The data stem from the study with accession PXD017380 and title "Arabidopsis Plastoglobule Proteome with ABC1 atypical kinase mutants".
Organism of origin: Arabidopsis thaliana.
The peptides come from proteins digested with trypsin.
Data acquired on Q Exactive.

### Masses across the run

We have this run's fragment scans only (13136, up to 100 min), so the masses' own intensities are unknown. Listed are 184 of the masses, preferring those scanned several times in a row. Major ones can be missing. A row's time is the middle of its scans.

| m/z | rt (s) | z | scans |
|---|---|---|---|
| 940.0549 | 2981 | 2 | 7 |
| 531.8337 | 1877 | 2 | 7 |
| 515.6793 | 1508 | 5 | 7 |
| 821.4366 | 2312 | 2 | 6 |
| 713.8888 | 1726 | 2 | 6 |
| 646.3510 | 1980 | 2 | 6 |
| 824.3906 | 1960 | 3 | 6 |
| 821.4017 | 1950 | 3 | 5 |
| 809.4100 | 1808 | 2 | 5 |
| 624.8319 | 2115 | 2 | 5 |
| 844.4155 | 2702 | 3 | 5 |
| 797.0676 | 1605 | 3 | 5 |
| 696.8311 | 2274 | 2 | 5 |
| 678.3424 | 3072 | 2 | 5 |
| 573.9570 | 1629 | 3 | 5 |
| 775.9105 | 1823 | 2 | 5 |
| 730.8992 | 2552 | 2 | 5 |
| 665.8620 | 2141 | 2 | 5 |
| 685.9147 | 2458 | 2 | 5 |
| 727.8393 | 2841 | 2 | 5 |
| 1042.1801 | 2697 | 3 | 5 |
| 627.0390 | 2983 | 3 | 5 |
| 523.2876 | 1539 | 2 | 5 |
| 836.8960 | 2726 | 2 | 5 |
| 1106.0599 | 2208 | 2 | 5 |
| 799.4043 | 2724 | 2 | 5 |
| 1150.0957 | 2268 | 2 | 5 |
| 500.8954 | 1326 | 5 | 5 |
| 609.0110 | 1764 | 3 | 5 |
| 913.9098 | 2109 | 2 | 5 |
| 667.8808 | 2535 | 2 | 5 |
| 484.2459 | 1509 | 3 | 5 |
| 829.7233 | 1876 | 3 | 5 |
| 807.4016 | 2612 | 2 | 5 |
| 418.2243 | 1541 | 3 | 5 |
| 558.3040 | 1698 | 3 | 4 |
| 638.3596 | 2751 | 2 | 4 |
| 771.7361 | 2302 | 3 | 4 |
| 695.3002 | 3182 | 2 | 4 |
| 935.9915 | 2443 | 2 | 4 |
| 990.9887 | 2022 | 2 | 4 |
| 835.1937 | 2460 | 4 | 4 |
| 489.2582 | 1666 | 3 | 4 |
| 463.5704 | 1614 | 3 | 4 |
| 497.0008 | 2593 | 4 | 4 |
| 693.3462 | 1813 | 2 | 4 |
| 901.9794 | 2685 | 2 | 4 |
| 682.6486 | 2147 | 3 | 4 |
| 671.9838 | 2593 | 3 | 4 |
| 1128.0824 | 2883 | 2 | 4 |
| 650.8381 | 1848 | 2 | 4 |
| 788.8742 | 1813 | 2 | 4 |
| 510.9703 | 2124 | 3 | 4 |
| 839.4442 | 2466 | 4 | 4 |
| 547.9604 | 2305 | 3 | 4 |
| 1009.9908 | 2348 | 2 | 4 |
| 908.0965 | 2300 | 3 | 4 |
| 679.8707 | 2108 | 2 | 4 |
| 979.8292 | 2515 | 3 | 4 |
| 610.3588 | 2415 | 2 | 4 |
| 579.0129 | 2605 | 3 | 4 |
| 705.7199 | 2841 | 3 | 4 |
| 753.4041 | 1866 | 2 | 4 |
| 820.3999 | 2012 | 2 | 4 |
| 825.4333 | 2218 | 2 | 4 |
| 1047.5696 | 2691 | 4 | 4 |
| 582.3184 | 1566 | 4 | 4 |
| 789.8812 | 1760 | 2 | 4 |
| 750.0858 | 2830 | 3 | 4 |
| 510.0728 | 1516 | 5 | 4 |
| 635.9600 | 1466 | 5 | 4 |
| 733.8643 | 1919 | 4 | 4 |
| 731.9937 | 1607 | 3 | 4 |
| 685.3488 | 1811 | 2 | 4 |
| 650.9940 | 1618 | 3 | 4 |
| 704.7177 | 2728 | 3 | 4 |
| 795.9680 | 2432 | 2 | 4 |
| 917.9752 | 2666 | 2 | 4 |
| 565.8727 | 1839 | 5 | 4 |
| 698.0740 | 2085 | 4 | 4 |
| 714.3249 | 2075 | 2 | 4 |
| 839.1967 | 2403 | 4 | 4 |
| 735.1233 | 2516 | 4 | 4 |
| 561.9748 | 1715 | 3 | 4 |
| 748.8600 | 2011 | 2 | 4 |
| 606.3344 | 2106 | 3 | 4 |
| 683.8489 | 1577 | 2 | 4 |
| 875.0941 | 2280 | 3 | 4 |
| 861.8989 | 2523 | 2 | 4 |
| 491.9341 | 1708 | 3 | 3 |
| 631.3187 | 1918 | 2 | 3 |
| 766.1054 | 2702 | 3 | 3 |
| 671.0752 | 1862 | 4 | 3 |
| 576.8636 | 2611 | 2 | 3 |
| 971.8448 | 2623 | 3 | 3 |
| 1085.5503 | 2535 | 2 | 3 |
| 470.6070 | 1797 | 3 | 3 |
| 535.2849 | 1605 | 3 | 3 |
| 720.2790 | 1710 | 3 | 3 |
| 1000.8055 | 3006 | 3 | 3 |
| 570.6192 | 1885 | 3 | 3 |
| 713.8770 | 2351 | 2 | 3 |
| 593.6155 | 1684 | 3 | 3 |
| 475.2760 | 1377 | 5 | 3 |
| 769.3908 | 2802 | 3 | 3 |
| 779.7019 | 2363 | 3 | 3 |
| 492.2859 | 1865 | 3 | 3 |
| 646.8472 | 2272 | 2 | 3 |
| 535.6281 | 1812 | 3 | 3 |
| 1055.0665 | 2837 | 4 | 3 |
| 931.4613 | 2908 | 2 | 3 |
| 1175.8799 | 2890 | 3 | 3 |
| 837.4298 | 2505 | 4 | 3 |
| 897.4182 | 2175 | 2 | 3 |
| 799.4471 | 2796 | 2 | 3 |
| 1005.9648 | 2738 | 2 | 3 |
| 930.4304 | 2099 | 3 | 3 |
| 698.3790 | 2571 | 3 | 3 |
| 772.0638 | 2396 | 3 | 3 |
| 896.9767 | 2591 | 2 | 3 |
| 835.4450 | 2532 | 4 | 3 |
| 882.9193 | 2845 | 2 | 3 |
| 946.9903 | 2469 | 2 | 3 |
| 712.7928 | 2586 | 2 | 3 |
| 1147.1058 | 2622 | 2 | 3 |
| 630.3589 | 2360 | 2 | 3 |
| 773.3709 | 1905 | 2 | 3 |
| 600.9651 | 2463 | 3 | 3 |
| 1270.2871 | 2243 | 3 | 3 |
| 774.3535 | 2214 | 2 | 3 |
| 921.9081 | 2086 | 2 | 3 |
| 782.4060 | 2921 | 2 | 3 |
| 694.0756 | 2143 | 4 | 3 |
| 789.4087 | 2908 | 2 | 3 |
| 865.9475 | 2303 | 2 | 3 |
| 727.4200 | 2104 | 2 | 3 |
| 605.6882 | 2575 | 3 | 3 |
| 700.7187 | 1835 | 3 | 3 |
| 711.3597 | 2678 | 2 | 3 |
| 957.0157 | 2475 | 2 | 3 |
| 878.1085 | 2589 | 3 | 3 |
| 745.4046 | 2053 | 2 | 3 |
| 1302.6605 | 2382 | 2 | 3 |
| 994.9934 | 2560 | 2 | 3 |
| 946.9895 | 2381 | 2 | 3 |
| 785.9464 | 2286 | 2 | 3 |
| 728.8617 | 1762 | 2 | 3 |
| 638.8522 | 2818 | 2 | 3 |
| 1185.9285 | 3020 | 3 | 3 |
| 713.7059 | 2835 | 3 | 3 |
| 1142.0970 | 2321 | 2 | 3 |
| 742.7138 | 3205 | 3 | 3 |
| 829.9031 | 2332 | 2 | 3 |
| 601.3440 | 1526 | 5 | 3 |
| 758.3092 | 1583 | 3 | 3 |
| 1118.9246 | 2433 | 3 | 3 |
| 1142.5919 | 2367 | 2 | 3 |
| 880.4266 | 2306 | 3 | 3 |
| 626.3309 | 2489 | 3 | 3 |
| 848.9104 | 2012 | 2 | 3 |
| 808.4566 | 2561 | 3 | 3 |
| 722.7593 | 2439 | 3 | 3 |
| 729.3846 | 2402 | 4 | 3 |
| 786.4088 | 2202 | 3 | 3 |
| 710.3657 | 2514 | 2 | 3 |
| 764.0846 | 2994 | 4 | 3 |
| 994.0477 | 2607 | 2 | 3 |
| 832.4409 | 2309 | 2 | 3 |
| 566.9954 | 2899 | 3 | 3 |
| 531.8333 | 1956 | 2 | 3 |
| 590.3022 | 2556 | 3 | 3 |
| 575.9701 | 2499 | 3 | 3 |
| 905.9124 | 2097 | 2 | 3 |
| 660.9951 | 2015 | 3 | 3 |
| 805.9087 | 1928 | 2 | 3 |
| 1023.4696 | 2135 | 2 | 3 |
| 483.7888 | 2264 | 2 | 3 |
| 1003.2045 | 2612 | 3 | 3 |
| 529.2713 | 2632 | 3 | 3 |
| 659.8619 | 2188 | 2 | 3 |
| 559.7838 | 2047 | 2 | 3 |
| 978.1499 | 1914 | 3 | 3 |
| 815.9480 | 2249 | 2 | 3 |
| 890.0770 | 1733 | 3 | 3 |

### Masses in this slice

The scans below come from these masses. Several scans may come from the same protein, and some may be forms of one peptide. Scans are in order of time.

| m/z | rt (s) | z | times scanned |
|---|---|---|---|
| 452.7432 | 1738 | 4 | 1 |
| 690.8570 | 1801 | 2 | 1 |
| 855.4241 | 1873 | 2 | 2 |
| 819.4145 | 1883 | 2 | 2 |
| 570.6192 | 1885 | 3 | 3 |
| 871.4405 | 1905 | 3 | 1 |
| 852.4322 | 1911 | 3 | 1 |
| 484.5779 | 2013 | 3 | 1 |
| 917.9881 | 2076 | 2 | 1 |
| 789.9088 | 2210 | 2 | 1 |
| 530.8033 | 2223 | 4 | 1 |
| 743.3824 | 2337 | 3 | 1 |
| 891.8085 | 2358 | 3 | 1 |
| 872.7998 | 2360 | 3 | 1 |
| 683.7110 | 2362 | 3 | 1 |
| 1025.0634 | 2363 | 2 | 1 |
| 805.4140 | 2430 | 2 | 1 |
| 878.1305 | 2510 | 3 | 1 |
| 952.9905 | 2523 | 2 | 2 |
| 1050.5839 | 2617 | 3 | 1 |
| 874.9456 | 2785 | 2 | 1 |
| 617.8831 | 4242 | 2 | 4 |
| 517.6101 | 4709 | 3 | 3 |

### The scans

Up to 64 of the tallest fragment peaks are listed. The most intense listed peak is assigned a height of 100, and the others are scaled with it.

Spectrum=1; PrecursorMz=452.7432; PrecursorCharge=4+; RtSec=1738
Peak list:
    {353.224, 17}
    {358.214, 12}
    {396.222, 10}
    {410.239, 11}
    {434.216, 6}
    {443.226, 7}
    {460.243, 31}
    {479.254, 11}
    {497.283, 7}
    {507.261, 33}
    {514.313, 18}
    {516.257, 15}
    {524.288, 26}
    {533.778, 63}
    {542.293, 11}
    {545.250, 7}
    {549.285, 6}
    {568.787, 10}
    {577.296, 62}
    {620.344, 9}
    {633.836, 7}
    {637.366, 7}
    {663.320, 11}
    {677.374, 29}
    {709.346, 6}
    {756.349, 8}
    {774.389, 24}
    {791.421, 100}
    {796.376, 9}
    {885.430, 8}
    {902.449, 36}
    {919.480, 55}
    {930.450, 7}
Assigned peaks:
358.21	y3
514.31	y4
677.37	y5
791.42	y6
919.48	y7
460.24	y7++
533.78	y8++
577.30	y9++
633.84	y10++
542.29	b5
497.28	y4-NH3
774.39	y6-NH3
902.45	y7-NH3
568.79	y9-NH3++
353.22	b3-H2O
410.24	b4-H2O
524.29	b5-H2O
637.37	b6-H2O
434.22	int NYR
Top hit: EKIGNLSFQNYRPNK
Estimated confidence: 99%
Protein: Cytochrome f (petA, P56771)

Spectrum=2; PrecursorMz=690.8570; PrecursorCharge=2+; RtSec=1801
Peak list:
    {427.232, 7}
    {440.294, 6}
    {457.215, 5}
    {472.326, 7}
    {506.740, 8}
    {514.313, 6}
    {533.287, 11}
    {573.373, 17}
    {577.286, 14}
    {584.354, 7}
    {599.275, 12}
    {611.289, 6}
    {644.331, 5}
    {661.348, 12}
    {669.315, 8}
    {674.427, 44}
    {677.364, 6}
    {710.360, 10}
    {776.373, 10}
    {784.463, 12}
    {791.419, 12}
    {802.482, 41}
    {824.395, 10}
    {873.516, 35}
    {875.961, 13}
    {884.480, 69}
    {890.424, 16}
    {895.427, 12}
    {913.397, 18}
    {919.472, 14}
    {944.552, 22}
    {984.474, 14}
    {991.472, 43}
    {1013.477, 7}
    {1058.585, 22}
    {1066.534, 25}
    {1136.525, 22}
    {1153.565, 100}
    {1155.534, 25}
Compared with scan 1, the neutral mass is about 427.24 Da lighter. Recurring here: that scan's y4, y5, y6, y7 and y9++.
Assigned peaks:
514.31	y4
677.36	y5
791.42	y6
919.47	y7
1066.53	y8
1153.57	y9
577.29	y9++
1136.53	y9-NH3
Top hit: NLSFQNYRPNK
Estimated confidence: 99%
Protein: Cytochrome f (petA, P56771)

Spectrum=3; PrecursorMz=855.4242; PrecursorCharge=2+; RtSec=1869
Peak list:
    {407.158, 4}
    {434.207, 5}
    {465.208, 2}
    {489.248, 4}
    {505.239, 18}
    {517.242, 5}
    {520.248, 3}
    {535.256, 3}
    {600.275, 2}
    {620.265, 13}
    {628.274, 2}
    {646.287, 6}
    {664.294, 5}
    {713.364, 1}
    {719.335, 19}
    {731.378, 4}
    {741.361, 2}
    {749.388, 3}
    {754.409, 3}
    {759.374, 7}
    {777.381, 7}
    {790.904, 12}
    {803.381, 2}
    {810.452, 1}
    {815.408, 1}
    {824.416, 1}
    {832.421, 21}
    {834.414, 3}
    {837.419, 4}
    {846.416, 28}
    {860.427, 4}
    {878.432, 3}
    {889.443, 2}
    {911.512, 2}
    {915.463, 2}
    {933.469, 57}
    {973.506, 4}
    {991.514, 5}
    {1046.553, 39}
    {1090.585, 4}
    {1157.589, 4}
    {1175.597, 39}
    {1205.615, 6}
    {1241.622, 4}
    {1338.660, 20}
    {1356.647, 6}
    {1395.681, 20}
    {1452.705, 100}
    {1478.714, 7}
Assigned peaks:
505.24	y5
620.27	y6
719.34	y7
832.42	y8
933.47	y9
1046.55	y10
1175.60	y11
1338.66	y12
1395.68	y13
1452.71	y14
790.90	y15++
535.26	b5
664.29	b6
777.38	b7
878.43	b8
991.51	b9
1090.59	b10
1205.62	b11
1478.71	b14
915.46	y9-H2O
1157.59	y11-H2O
517.24	b5-H2O
646.29	b6-H2O
759.37	b7-H2O
860.43	b8-H2O
973.51	b9-H2O
749.39	a7
846.42	prec-H2O++
407.16	int GGYE
Top hit: EKGGYEITIVDASN[Deamidated]GR
Estimated confidence: 98%
Protein: Cytochrome f (petA, P56771)

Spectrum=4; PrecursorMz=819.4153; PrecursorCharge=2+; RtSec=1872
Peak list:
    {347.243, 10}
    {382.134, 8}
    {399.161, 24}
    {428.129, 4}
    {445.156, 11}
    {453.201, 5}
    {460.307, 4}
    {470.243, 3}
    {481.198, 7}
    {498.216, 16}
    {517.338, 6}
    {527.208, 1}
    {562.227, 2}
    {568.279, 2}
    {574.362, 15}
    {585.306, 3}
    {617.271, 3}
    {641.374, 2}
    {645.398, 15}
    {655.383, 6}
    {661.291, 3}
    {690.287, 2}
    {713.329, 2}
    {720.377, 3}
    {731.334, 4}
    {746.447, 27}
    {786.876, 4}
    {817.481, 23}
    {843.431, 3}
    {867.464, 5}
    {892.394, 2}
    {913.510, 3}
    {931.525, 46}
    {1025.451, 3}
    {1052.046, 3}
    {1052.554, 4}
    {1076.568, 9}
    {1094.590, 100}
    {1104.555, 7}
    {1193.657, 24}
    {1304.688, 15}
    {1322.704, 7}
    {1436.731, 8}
Assigned peaks:
517.34	y5
574.36	y6
645.40	y7
746.45	y8
817.48	y9
931.53	y10
1094.59	y11
1193.66	y12
1322.70	y13
1436.73	y14
892.39	b8
913.51	y10-H2O
1076.57	y11-H2O
1304.69	y13-H2O
527.21	b5-NH3
Top hit: SNNT[Formyl]VYNATAGGIISK
Estimated confidence: 85%
Protein: Cytochrome f (petA, P56771)

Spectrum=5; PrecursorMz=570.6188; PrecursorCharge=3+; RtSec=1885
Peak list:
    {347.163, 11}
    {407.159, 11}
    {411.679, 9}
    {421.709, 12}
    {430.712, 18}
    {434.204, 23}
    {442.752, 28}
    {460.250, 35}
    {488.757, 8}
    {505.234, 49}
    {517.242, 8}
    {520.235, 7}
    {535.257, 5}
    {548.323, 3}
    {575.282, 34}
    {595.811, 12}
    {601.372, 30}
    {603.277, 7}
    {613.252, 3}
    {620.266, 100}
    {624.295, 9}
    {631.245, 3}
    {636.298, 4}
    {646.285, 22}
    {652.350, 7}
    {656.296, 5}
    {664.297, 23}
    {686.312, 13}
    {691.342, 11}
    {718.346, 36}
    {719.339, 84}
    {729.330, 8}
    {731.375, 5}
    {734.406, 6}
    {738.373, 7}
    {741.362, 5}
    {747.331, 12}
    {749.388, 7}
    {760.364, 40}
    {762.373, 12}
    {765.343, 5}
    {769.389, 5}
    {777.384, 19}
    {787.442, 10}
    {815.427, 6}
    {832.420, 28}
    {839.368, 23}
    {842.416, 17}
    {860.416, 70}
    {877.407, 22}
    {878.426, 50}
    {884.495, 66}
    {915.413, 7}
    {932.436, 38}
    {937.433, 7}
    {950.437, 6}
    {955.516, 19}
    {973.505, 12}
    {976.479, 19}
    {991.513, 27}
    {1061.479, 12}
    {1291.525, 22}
Same neutral mass as scan 3, at another charge and at about the same time. Shared peaks include scan 3's b6, b7, b8, b9, y5, y6, y7 and y8.
Assigned peaks:
347.16	y3
434.20	y4
505.23	y5
620.27	y6
719.34	y7
832.42	y8
535.26	b5
664.30	b6
777.38	b7
878.43	b8
991.51	b9
718.35	y14-NH3++
517.24	b5-H2O
646.29	b6-H2O
760.36	b7-NH3
860.42	b8-H2O
430.71	b8-H2O++
973.51	b9-H2O
636.30	a6
749.39	a7
407.16	int GGYE
Top hit: EKGGYEITIVDASN[Deamidated]GR
Estimated confidence: 90%
Protein: Cytochrome f (petA, P56771)

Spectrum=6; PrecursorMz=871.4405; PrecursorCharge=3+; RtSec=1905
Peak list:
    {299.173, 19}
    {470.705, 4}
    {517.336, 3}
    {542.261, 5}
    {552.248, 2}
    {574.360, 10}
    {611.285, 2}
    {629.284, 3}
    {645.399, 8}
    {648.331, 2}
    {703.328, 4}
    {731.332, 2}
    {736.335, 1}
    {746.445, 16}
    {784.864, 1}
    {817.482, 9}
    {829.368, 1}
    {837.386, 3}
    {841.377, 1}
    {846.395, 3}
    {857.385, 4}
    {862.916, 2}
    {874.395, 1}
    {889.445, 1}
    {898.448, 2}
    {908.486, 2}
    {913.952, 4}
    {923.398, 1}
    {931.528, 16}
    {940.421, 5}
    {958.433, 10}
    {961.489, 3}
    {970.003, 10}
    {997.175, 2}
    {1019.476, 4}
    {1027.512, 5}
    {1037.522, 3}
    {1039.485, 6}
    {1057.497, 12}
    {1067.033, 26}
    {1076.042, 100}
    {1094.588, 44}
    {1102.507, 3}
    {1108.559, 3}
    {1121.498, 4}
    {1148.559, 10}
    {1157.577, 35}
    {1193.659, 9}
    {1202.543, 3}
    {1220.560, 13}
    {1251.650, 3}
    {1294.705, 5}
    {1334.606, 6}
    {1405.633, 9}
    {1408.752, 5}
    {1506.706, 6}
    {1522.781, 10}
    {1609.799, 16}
Compared with scan 4, this peptide measures about 974.48 Da heavier. Shared peaks include scan 4's y5, y6, y7, y8, y9, y10, y11 and y12.
Assigned peaks:
517.34	y5
574.36	y6
645.40	y7
746.45	y8
817.48	y9
931.53	y10
1094.59	y11
1193.66	y12
1294.71	y13
1408.75	y14
1522.78	y15
970.00	y19++
1027.51	y20++
1076.04	y21++
1157.58	y22++
299.17	b3
731.33	b7
961.49	y19-NH3++
1067.03	y21-H2O++
1148.56	y22-H2O++
542.26	b5-NH3
1039.49	b20-H2O++
Top hit: GQIYPDGSK[Carbamidomethyl]SNNTVYNATAGGIISK
Estimated confidence: 60%
Protein: Cytochrome f (petA, P56771), if the peptide is right

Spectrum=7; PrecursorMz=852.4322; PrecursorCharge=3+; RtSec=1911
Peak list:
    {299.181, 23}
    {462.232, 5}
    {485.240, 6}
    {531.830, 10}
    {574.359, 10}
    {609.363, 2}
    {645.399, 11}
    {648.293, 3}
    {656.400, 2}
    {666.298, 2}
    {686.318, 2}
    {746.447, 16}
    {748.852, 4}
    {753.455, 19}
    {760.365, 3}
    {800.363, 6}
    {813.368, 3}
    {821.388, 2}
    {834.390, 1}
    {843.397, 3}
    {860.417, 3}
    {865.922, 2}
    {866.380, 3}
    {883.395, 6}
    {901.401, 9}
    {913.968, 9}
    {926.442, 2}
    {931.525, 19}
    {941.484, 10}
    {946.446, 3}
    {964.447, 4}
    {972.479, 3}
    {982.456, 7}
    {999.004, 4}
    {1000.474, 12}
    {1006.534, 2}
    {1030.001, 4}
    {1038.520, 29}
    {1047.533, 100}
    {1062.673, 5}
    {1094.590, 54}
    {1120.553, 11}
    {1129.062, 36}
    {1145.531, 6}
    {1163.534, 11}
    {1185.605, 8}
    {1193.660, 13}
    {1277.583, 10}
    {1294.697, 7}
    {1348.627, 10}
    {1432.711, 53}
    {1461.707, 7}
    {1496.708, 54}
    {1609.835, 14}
Compared with scan 4, this peptide measures about 917.46 Da heavier. Shared peaks include scan 4's y6, y7, y8, y10, y11 and y12.
Assigned peaks:
574.36	y6
645.40	y7
746.45	y8
931.53	y10
1094.59	y11
1193.66	y12
1294.70	y13
1609.84	y16
941.48	y19++
999.00	y20++
1047.53	y21++
1129.06	y22++
1185.61	y23++
462.23	b4
1461.71	b14
1038.52	y21-H2O++
1120.55	y22-NH3++
800.36	b8-H2O
982.46	b19-H2O++
485.24	int PDGSK
Top hit: GQIYPDGSKSNNTVYNATAGGIISK
Estimated confidence: 99%
Protein: Cytochrome f (petA, P56771)

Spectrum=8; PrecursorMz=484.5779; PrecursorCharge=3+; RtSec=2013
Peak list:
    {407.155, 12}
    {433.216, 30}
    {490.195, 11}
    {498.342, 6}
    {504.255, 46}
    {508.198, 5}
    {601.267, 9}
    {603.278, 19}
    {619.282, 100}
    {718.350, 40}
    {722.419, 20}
Assigned peaks:
433.22	y4
504.26	y5
619.28	y6
718.35	y7
407.16	b4
601.27	y6-H2O
603.28	b6-H2O
Top hit: GGYEITIVDASNGR
Estimated confidence: 90%
Protein: Cytochrome f (petA, P56771)

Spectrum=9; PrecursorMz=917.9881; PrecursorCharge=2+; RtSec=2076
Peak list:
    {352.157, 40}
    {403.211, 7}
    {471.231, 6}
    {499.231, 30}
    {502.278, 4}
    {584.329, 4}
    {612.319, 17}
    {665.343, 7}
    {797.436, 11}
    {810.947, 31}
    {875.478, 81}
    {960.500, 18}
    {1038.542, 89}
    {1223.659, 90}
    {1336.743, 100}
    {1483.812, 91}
Assigned peaks:
403.21	y4
502.28	y5
665.34	y6
875.48	y8
1038.54	y9
1223.66	y10
1336.74	y11
1483.81	y12
810.95	y13++
499.23	b4
612.32	b5
797.44	b6
960.50	b7
Top hit: DVHFLK[Carbamidomethyl]YPIYVGGNR
Estimated confidence: 90%
Protein: Cytochrome f (petA, P56771)

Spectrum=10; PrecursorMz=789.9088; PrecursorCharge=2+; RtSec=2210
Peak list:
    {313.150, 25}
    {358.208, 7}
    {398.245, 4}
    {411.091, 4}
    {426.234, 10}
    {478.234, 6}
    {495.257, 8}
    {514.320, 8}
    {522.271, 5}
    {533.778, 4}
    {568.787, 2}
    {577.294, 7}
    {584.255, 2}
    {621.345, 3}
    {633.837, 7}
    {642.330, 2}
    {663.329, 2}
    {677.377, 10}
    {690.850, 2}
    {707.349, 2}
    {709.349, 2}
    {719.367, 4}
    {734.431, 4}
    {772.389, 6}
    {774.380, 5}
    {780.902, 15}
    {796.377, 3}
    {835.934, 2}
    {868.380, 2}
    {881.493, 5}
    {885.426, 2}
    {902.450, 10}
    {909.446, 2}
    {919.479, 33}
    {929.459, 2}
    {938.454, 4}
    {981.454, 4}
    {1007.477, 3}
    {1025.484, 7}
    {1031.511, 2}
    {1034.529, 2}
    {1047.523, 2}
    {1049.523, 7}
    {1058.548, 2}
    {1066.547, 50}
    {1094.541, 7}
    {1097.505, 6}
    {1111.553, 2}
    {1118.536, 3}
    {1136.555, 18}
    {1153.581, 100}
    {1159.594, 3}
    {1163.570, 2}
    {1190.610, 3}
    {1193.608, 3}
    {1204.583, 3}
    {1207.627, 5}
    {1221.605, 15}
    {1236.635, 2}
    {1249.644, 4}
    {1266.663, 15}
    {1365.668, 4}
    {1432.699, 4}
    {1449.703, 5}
Compared with scan 2, the neutral mass is about 198.10 Da heavier. The peaks in common include that scan's y5, y7, y8, y9 and y9++.
Assigned peaks:
358.21	y3
677.38	y5
919.48	y7
1066.55	y8
533.78	y8++
1153.58	y9
577.29	y9++
1266.66	y10
633.84	y10++
690.85	y11++
719.37	y12++
313.15	b3
426.23	b4
902.45	b8
1221.61	b10
1432.70	b12
1049.52	y8-NH3
1136.56	y9-NH3
568.79	y9-NH3++
1249.64	y10-NH3
495.26	b5-H2O
642.33	b6-H2O
1204.58	b10-NH3
1193.61	a10
780.90	prec-H2O++
Top hit: [Formyl]-IGNLSFQNYRPNK
Estimated confidence: 90%
Protein: Cytochrome f (petA, P56771)

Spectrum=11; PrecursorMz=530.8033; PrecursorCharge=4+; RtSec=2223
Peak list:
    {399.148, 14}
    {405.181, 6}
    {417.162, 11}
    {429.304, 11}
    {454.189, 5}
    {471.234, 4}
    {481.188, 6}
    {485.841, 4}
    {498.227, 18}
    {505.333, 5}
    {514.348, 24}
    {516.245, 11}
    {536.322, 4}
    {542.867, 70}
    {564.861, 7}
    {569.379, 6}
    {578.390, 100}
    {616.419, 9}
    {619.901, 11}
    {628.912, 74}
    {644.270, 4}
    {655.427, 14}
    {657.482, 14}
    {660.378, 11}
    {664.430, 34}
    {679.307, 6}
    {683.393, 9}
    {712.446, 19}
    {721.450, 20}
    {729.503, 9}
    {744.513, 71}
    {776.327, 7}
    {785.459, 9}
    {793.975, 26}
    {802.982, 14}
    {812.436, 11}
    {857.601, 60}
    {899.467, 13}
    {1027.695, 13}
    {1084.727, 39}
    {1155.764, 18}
Assigned peaks:
657.48	y5
744.51	y6
857.60	y7
429.30	y7++
485.84	y8++
1027.70	y9
1084.73	y10
542.87	y10++
1155.76	y11
578.39	y11++
628.91	y12++
664.43	y13++
721.45	y14++
802.98	y15++
516.25	b5
679.31	b6
569.38	y11-H2O++
619.90	y12-H2O++
655.43	y13-H2O++
712.45	y14-H2O++
793.98	y15-H2O++
776.33	b7-NH3
Top hit: SNNTVYNATAGGIISKILRK
Estimated confidence: 99%
Protein: Cytochrome f (petA, P56771)

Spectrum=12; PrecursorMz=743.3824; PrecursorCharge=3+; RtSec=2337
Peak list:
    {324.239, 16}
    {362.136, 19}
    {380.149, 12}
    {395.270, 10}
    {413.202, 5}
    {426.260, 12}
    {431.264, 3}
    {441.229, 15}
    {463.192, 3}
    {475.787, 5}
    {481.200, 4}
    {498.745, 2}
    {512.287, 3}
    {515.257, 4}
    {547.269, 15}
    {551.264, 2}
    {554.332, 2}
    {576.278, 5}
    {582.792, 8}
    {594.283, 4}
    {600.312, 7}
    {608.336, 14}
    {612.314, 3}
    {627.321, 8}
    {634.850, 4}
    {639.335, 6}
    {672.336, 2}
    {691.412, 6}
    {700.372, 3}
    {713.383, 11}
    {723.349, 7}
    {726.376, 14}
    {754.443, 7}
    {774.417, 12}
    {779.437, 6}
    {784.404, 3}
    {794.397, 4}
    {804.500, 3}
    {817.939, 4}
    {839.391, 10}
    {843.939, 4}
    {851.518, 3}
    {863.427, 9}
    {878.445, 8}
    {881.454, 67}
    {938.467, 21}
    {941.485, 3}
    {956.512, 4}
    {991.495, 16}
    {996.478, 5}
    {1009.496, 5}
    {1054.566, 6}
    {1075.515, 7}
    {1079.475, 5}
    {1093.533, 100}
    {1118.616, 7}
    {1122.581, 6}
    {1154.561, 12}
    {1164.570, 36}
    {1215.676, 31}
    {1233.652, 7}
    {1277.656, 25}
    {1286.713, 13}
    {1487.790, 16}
Assigned peaks:
612.31	y5
784.40	y7
881.45	y8
441.23	y8++
996.48	y9
498.75	y9++
1093.53	y10
547.27	y10++
1164.57	y11
582.79	y11++
1277.66	y12
639.34	y12++
1487.79	y14
817.94	y15++
380.15	b3
594.28	b5
863.43	y8-H2O
1075.52	y10-H2O
362.14	b3-H2O
576.28	b5-H2O
723.35	b6-H2O
395.27	int PILA
512.29	int PATNK
Top hit: YSEITFPILAPDPATNKDVH
Estimated confidence: 99%
Protein: Cytochrome f (petA, P56771)

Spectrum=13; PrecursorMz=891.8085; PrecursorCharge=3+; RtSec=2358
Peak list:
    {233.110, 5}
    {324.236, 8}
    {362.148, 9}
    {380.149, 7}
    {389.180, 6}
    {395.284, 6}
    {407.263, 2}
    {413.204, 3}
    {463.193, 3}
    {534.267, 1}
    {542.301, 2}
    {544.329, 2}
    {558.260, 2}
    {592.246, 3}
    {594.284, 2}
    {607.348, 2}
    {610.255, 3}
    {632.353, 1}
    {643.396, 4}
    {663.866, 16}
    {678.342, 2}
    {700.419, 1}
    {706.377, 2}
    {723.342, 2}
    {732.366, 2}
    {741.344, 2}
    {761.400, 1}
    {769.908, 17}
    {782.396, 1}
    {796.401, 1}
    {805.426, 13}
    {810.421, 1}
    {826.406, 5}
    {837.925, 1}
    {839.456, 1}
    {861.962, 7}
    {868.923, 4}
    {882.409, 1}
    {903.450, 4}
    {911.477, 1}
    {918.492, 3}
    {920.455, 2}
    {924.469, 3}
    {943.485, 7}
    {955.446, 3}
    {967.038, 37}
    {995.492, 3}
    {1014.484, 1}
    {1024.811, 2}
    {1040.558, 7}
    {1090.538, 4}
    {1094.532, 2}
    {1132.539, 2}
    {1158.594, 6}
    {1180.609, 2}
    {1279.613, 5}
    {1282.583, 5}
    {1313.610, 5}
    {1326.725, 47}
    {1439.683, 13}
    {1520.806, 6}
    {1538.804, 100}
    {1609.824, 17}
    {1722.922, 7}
Compared with scan 12, the neutral mass is about 445.28 Da heavier. Recurring here: that scan's b3 and b5. Moved by the same mass, divided by the ion's charge: that scan's y8 to 1326.73 (y11 here), y8++ to 663.87 (y11++ here), y10 to 1538.80 (y13 here), y10++ to 769.91 (y13++ here), y11 to 1609.82 (y14 here).
Assigned peaks:
407.26	y3
544.33	y4
643.40	y5
1326.73	y11
663.87	y11++
1538.80	y13
769.91	y13++
1609.82	y14
805.43	y14++
1722.92	y15
861.96	y15++
918.49	y16++
967.04	y17++
1040.56	y18++
380.15	b3
594.28	b5
741.34	b6
1520.81	y13-H2O
761.40	y13-NH3++
796.40	y14-H2O++
723.34	b6-H2O
607.35	int PILAPD
Top hit: YSEITFPILAPDPATNK[Carbamidomethyl]DVHFLK
Estimated confidence: 60%
Other contenders: YSEITFPILAPDPATNKD[Carbamidomethyl]VHFLK 5%
These differ only in where the modification sits.
Protein: Cytochrome f (petA, P56771), if the peptide is right

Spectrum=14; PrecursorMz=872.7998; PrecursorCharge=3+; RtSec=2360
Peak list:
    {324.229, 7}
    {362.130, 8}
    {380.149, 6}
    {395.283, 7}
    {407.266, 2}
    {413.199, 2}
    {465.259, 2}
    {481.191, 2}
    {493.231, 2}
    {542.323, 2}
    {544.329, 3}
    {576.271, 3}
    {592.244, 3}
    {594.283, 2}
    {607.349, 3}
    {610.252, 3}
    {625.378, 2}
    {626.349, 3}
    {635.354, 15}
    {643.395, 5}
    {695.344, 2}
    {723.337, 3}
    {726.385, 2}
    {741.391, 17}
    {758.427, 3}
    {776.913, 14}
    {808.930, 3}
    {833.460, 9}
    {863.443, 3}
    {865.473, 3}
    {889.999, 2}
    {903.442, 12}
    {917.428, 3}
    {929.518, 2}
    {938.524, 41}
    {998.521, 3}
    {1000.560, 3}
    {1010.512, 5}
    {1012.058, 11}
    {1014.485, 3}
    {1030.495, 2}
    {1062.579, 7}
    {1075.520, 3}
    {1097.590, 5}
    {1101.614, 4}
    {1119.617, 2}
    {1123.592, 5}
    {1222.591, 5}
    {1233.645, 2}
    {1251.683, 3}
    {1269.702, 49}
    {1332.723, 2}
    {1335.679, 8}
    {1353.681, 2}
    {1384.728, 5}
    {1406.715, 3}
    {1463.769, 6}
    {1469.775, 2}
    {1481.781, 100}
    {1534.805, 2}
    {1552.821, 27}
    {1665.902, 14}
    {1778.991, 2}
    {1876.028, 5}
Compared with scan 12, the neutral mass is about 388.25 Da heavier. The peaks in common include that scan's b3 and b5. Moved by the same mass, divided by the ion's charge: that scan's y5 to 1000.56 (y8 here), y8 to 1269.70 (y11 here), y8++ to 635.35 (y11++ here), y9 to 1384.73 (y12 here), y10 to 1481.78 (y13 here).
Assigned peaks:
407.27	y3
544.33	y4
643.40	y5
758.43	y6
1000.56	y8
1101.61	y9
1269.70	y11
635.35	y11++
1384.73	y12
1481.78	y13
741.39	y13++
1552.82	y14
776.91	y14++
1665.90	y15
833.46	y15++
1778.99	y16
890.00	y16++
1876.03	y17
938.52	y17++
1012.06	y18++
1062.58	y19++
380.15	b3
493.23	b4
594.28	b5
1251.68	y11-H2O
626.35	y11-H2O++
1463.77	y13-H2O
1534.81	y14-H2O
929.52	y17-H2O++
576.27	b5-H2O
723.34	b6-H2O
324.23	int PIL
607.35	int PILAPD
Top hit: YSEITFPILAPDPATNKDVHFLK
Estimated confidence: 99%
Protein: Cytochrome f (petA, P56771)

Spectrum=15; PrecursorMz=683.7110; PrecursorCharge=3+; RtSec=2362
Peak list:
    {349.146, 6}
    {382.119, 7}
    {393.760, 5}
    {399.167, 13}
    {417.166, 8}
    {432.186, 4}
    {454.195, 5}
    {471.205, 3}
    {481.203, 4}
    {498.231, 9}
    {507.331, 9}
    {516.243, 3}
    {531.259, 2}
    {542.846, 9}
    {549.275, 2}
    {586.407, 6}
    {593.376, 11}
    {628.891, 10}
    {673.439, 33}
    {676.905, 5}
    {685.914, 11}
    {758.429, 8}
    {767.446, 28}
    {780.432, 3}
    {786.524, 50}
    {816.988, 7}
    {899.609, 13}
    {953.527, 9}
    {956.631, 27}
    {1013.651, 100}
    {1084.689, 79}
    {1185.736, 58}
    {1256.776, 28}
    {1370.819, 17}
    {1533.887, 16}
Relative to scan 11, the neutral mass is about 71.07 Da lighter. The peaks in common include scan 11's b5. Moved by the same mass: that scan's y5 to 586.41 (y4 here), y6 to 673.44 (y5 here), y7 to 786.52 (y6 here), y9 to 956.63 (y8 here), y10 to 1013.65 (y9 here).
Assigned peaks:
586.41	y4
673.44	y5
786.52	y6
899.61	y7
956.63	y8
1013.65	y9
507.33	y9++
1084.69	y10
542.85	y10++
1185.74	y11
593.38	y11++
1256.78	y12
628.89	y12++
1370.82	y13
685.91	y13++
1533.89	y14
767.45	y14++
816.99	y15++
516.24	b5
676.91	y13-H2O++
399.17	b4-H2O
498.23	b5-H2O
Top hit: SNNTVYNATAGGIISK[Carbamidomethyl]ILR
Estimated confidence: 70%
Protein: Cytochrome f (petA, P56771), if the peptide is right

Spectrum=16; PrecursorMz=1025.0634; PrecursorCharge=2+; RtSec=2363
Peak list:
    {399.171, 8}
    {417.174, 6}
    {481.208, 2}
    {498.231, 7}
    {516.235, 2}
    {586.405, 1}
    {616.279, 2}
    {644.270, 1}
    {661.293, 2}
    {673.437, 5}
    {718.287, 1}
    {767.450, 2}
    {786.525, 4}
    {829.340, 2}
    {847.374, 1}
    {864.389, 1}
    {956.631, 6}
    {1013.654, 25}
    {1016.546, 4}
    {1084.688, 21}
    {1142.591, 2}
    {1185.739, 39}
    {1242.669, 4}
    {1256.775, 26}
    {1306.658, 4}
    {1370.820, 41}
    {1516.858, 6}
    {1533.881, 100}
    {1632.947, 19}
Compared with scan 11, this peptide measures about 71.07 Da lighter. Shifted by that mass: that scan's y5 to 586.41 (y4 here), y6 to 673.44 (y5 here), y7 to 786.53 (y6 here), y9 to 956.63 (y8 here), y10 to 1013.65 (y9 here).
Assigned peaks:
586.41	y4
673.44	y5
786.53	y6
956.63	y8
1013.65	y9
1084.69	y10
1185.74	y11
1256.78	y12
1370.82	y13
1533.88	y14
767.45	y14++
1632.95	y15
417.17	b4
864.39	b8
1516.86	y14-NH3
498.23	b5-H2O
661.29	b6-H2O
847.37	b8-NH3
1016.55	prec-NH3++
Top hit: SNNTVYNATAGGIISK[Carbamidomethyl]ILR
Estimated confidence: 70%
Protein: Cytochrome f (petA, P56771), if the peptide is right

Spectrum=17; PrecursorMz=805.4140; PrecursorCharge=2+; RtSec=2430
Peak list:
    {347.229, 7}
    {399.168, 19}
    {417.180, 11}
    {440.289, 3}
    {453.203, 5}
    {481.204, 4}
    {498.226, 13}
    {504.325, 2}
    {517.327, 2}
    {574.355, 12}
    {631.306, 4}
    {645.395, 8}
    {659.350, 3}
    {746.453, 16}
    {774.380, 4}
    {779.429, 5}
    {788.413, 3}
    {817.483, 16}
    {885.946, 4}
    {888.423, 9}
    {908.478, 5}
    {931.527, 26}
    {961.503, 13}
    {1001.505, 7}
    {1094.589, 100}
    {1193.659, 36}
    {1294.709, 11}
Against scan 4, this peptide measures about 28.00 Da lighter. Shared peaks include scan 4's y6, y7, y8, y9, y10, y11 and y12. Shifted by that mass: scan 4's y13 to 1294.71.
Assigned peaks:
347.23	y3
574.36	y6
645.40	y7
746.45	y8
817.48	y9
931.53	y10
1094.59	y11
1193.66	y12
1294.71	y13
417.18	b4
399.17	b4-H2O
498.23	b5-H2O
Top hit: SNNTVYNATAGGIISK
Estimated confidence: 99%
Protein: Cytochrome f (petA, P56771)

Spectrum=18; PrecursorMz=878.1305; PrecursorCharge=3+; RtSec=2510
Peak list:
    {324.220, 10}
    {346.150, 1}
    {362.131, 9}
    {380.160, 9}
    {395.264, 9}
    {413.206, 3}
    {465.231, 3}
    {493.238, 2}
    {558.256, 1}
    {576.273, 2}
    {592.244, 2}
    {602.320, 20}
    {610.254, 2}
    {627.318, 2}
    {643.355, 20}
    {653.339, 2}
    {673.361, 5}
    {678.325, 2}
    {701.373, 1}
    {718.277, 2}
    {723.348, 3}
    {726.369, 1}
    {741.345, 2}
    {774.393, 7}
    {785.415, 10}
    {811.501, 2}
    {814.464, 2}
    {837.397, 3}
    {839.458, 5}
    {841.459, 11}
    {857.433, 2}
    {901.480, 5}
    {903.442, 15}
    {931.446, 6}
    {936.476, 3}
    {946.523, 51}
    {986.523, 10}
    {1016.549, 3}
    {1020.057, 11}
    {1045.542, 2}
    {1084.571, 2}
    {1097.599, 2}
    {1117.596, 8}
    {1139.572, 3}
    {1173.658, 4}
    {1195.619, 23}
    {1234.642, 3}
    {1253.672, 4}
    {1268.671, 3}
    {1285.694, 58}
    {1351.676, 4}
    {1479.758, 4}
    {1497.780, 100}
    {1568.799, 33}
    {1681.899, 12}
Assigned peaks:
1016.55	y8
1117.60	y9
1285.69	y11
643.36	y11++
1497.78	y13
1568.80	y14
1681.90	y15
841.46	y15++
946.52	y17++
1020.06	y18++
493.24	b4
741.35	b6
1268.67	y11-NH3
1479.76	y13-H2O
362.13	b3-H2O
576.27	b5-H2O
723.35	b6-H2O
1234.64	b22-H2O++
395.26	int PILA
Top hit: YSEITFPILAPDPATNKDVH[Oxidation]FLK
Estimated confidence: 30%
Protein: Cytochrome f (petA, P56771), if the peptide is right

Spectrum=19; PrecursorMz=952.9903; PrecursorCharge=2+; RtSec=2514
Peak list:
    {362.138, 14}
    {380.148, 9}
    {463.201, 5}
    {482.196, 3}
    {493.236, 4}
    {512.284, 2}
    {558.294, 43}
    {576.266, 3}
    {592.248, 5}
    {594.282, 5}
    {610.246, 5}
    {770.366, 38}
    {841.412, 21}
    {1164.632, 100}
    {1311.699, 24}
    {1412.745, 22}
Assigned peaks:
558.29	y5
770.37	y7
841.41	y8
1164.63	y11
1311.70	y12
1412.75	y13
380.15	b3
493.24	b4
594.28	b5
362.14	b3-H2O
576.27	b5-H2O
Top hit: YSEITFPILAPDPAT[Formyl]NK
Estimated confidence: 35%
Protein: Cytochrome f (petA, P56771), if the peptide is right

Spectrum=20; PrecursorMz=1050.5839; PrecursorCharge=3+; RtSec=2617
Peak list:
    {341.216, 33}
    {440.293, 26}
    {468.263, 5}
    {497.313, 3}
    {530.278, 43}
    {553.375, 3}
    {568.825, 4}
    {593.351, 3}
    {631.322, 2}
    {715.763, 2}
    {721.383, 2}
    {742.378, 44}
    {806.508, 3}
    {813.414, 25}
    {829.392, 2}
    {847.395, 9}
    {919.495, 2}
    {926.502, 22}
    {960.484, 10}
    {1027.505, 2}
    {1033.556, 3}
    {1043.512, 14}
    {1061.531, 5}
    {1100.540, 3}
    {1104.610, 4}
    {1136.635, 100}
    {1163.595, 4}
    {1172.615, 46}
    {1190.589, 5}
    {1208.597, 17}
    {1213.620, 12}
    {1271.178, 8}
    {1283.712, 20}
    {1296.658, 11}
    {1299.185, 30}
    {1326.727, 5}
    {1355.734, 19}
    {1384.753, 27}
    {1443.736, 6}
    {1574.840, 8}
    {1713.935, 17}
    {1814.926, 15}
Assigned peaks:
742.38	y7
813.41	y8
926.50	y9
1136.64	y11
568.83	y11++
1283.71	y12
1384.75	y13
1713.94	y16
1172.62	y21++
1299.19	y24++
1355.73	y25++
341.22	b3
440.29	b4
553.38	b5
806.51	b8
1163.60	y21-H2O++
1213.62	y22-NH3++
468.26	int PGQK[Carbamidomethyl]
631.32	int PGQK[Carbamidomethyl]Y
Top hit: NILVIGPVPGQK[Carbamidomethyl]YSEITFPILAPDPATNK
Estimated confidence: 35%
Protein: Cytochrome f (petA, P56771), if the peptide is right

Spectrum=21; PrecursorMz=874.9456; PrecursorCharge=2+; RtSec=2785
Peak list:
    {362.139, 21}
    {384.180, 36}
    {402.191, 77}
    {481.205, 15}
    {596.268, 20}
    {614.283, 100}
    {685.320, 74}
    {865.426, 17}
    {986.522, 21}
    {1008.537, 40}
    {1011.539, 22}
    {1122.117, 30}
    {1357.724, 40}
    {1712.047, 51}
Compared with scan 12, this peptide measures about 479.25 Da lighter. Moved by the same mass: scan 12's y10 to 614.28 (y6 here), y11 to 685.32 (y7 here), y14 to 1008.54 (y10 here).
Assigned peaks:
402.19	y4
614.28	y6
685.32	y7
1008.54	y10
596.27	y6-H2O
362.14	b3-H2O
Top hit: YSEITFPILAPDPATN
Estimated confidence: 90%
Protein: Cytochrome f (petA, P56771)

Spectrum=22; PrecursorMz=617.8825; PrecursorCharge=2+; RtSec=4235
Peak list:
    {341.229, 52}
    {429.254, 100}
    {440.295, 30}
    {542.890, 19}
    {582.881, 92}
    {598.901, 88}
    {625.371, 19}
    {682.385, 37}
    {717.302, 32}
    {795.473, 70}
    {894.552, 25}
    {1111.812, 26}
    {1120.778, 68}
Assigned peaks:
429.25	y4
625.37	y6
682.39	y7
795.47	y8
894.55	y9
341.23	b3
440.30	b4
Top hit: NILVIGPVPGQK
Estimated confidence: 90%
Protein: Cytochrome f (petA, P56771)

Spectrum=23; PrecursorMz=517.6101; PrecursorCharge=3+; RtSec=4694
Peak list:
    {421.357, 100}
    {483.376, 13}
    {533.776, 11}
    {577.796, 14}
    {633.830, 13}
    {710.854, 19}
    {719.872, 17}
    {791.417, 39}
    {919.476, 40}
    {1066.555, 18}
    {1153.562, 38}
Compared with scan 10, this peptide measures about 27.99 Da lighter. Recurring here: scan 10's y7, y8, y8++, y9 and y10++.
Assigned peaks:
791.42	y6
919.48	y7
1066.56	y8
533.78	y8++
1153.56	y9
633.83	y10++
710.85	y12-NH3++
Top hit: IGNLSFQNYRPNK
Estimated confidence: 90%
Protein: Cytochrome f (petA, P56771)

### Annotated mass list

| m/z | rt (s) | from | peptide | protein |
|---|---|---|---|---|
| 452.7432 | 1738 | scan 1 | EKIGNLSFQNYRPNK | petA |
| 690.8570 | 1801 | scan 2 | NLSFQNYRPNK | petA |
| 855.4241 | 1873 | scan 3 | EKGGYEITIVDASN[Deamidated]GR | petA |
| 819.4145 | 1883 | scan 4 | SNNT[Formyl]VYNATAGGIISK | petA |
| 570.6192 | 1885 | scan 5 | EKGGYEITIVDASN[Deamidated]GR | petA |
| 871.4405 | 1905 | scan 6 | GQIYPDGSK[Carbamidomethyl]SNNTVYNATAGGIISK (uncertain) | petA, if the peptide is right |
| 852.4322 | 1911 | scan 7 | GQIYPDGSKSNNTVYNATAGGIISK | petA |
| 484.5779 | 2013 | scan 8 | GGYEITIVDASNGR | petA |
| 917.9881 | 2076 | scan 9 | DVHFLK[Carbamidomethyl]YPIYVGGNR | petA |
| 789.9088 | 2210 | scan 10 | [Formyl]-IGNLSFQNYRPNK | petA |
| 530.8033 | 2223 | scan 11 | SNNTVYNATAGGIISKILRK | petA |
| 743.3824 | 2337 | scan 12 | YSEITFPILAPDPATNKDVH | petA |
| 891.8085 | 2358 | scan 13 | YSEITFPILAPDPATNK[Carbamidomethyl]DVHFLK (uncertain) | petA, if the peptide is right |
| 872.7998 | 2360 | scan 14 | YSEITFPILAPDPATNKDVHFLK | petA |
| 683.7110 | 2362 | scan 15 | SNNTVYNATAGGIISK[Carbamidomethyl]ILR (uncertain) | petA, if the peptide is right |
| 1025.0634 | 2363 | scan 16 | SNNTVYNATAGGIISK[Carbamidomethyl]ILR (uncertain) | petA, if the peptide is right |
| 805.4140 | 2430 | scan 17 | SNNTVYNATAGGIISK | petA |
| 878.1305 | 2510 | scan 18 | YSEITFPILAPDPATNKDVH[Oxidation]FLK (only a guess) | petA, if the peptide is right |
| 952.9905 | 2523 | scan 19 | YSEITFPILAPDPAT[Formyl]NK (only a guess) | petA, if the peptide is right |
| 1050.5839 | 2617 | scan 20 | NILVIGPVPGQK[Carbamidomethyl]YSEITFPILAPDPATNK (only a guess) | petA, if the peptide is right |
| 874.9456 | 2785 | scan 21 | YSEITFPILAPDPATN | petA |
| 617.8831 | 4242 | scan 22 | NILVIGPVPGQK | petA |
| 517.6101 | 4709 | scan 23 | IGNLSFQNYRPNK | petA |

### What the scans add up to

- Scans 1, 2, 3, 4, 5, 7, 8, 9, 10, 11, 12, 14, 17, 21, 22 and 23: 13 peptides of Cytochrome f (petA, P56771). These scans cover residues 130-144, 146-189 and 192-236 of its 320 residues. Scans 6, 13, 15, 16, 18, 19 and 20 may belong here too.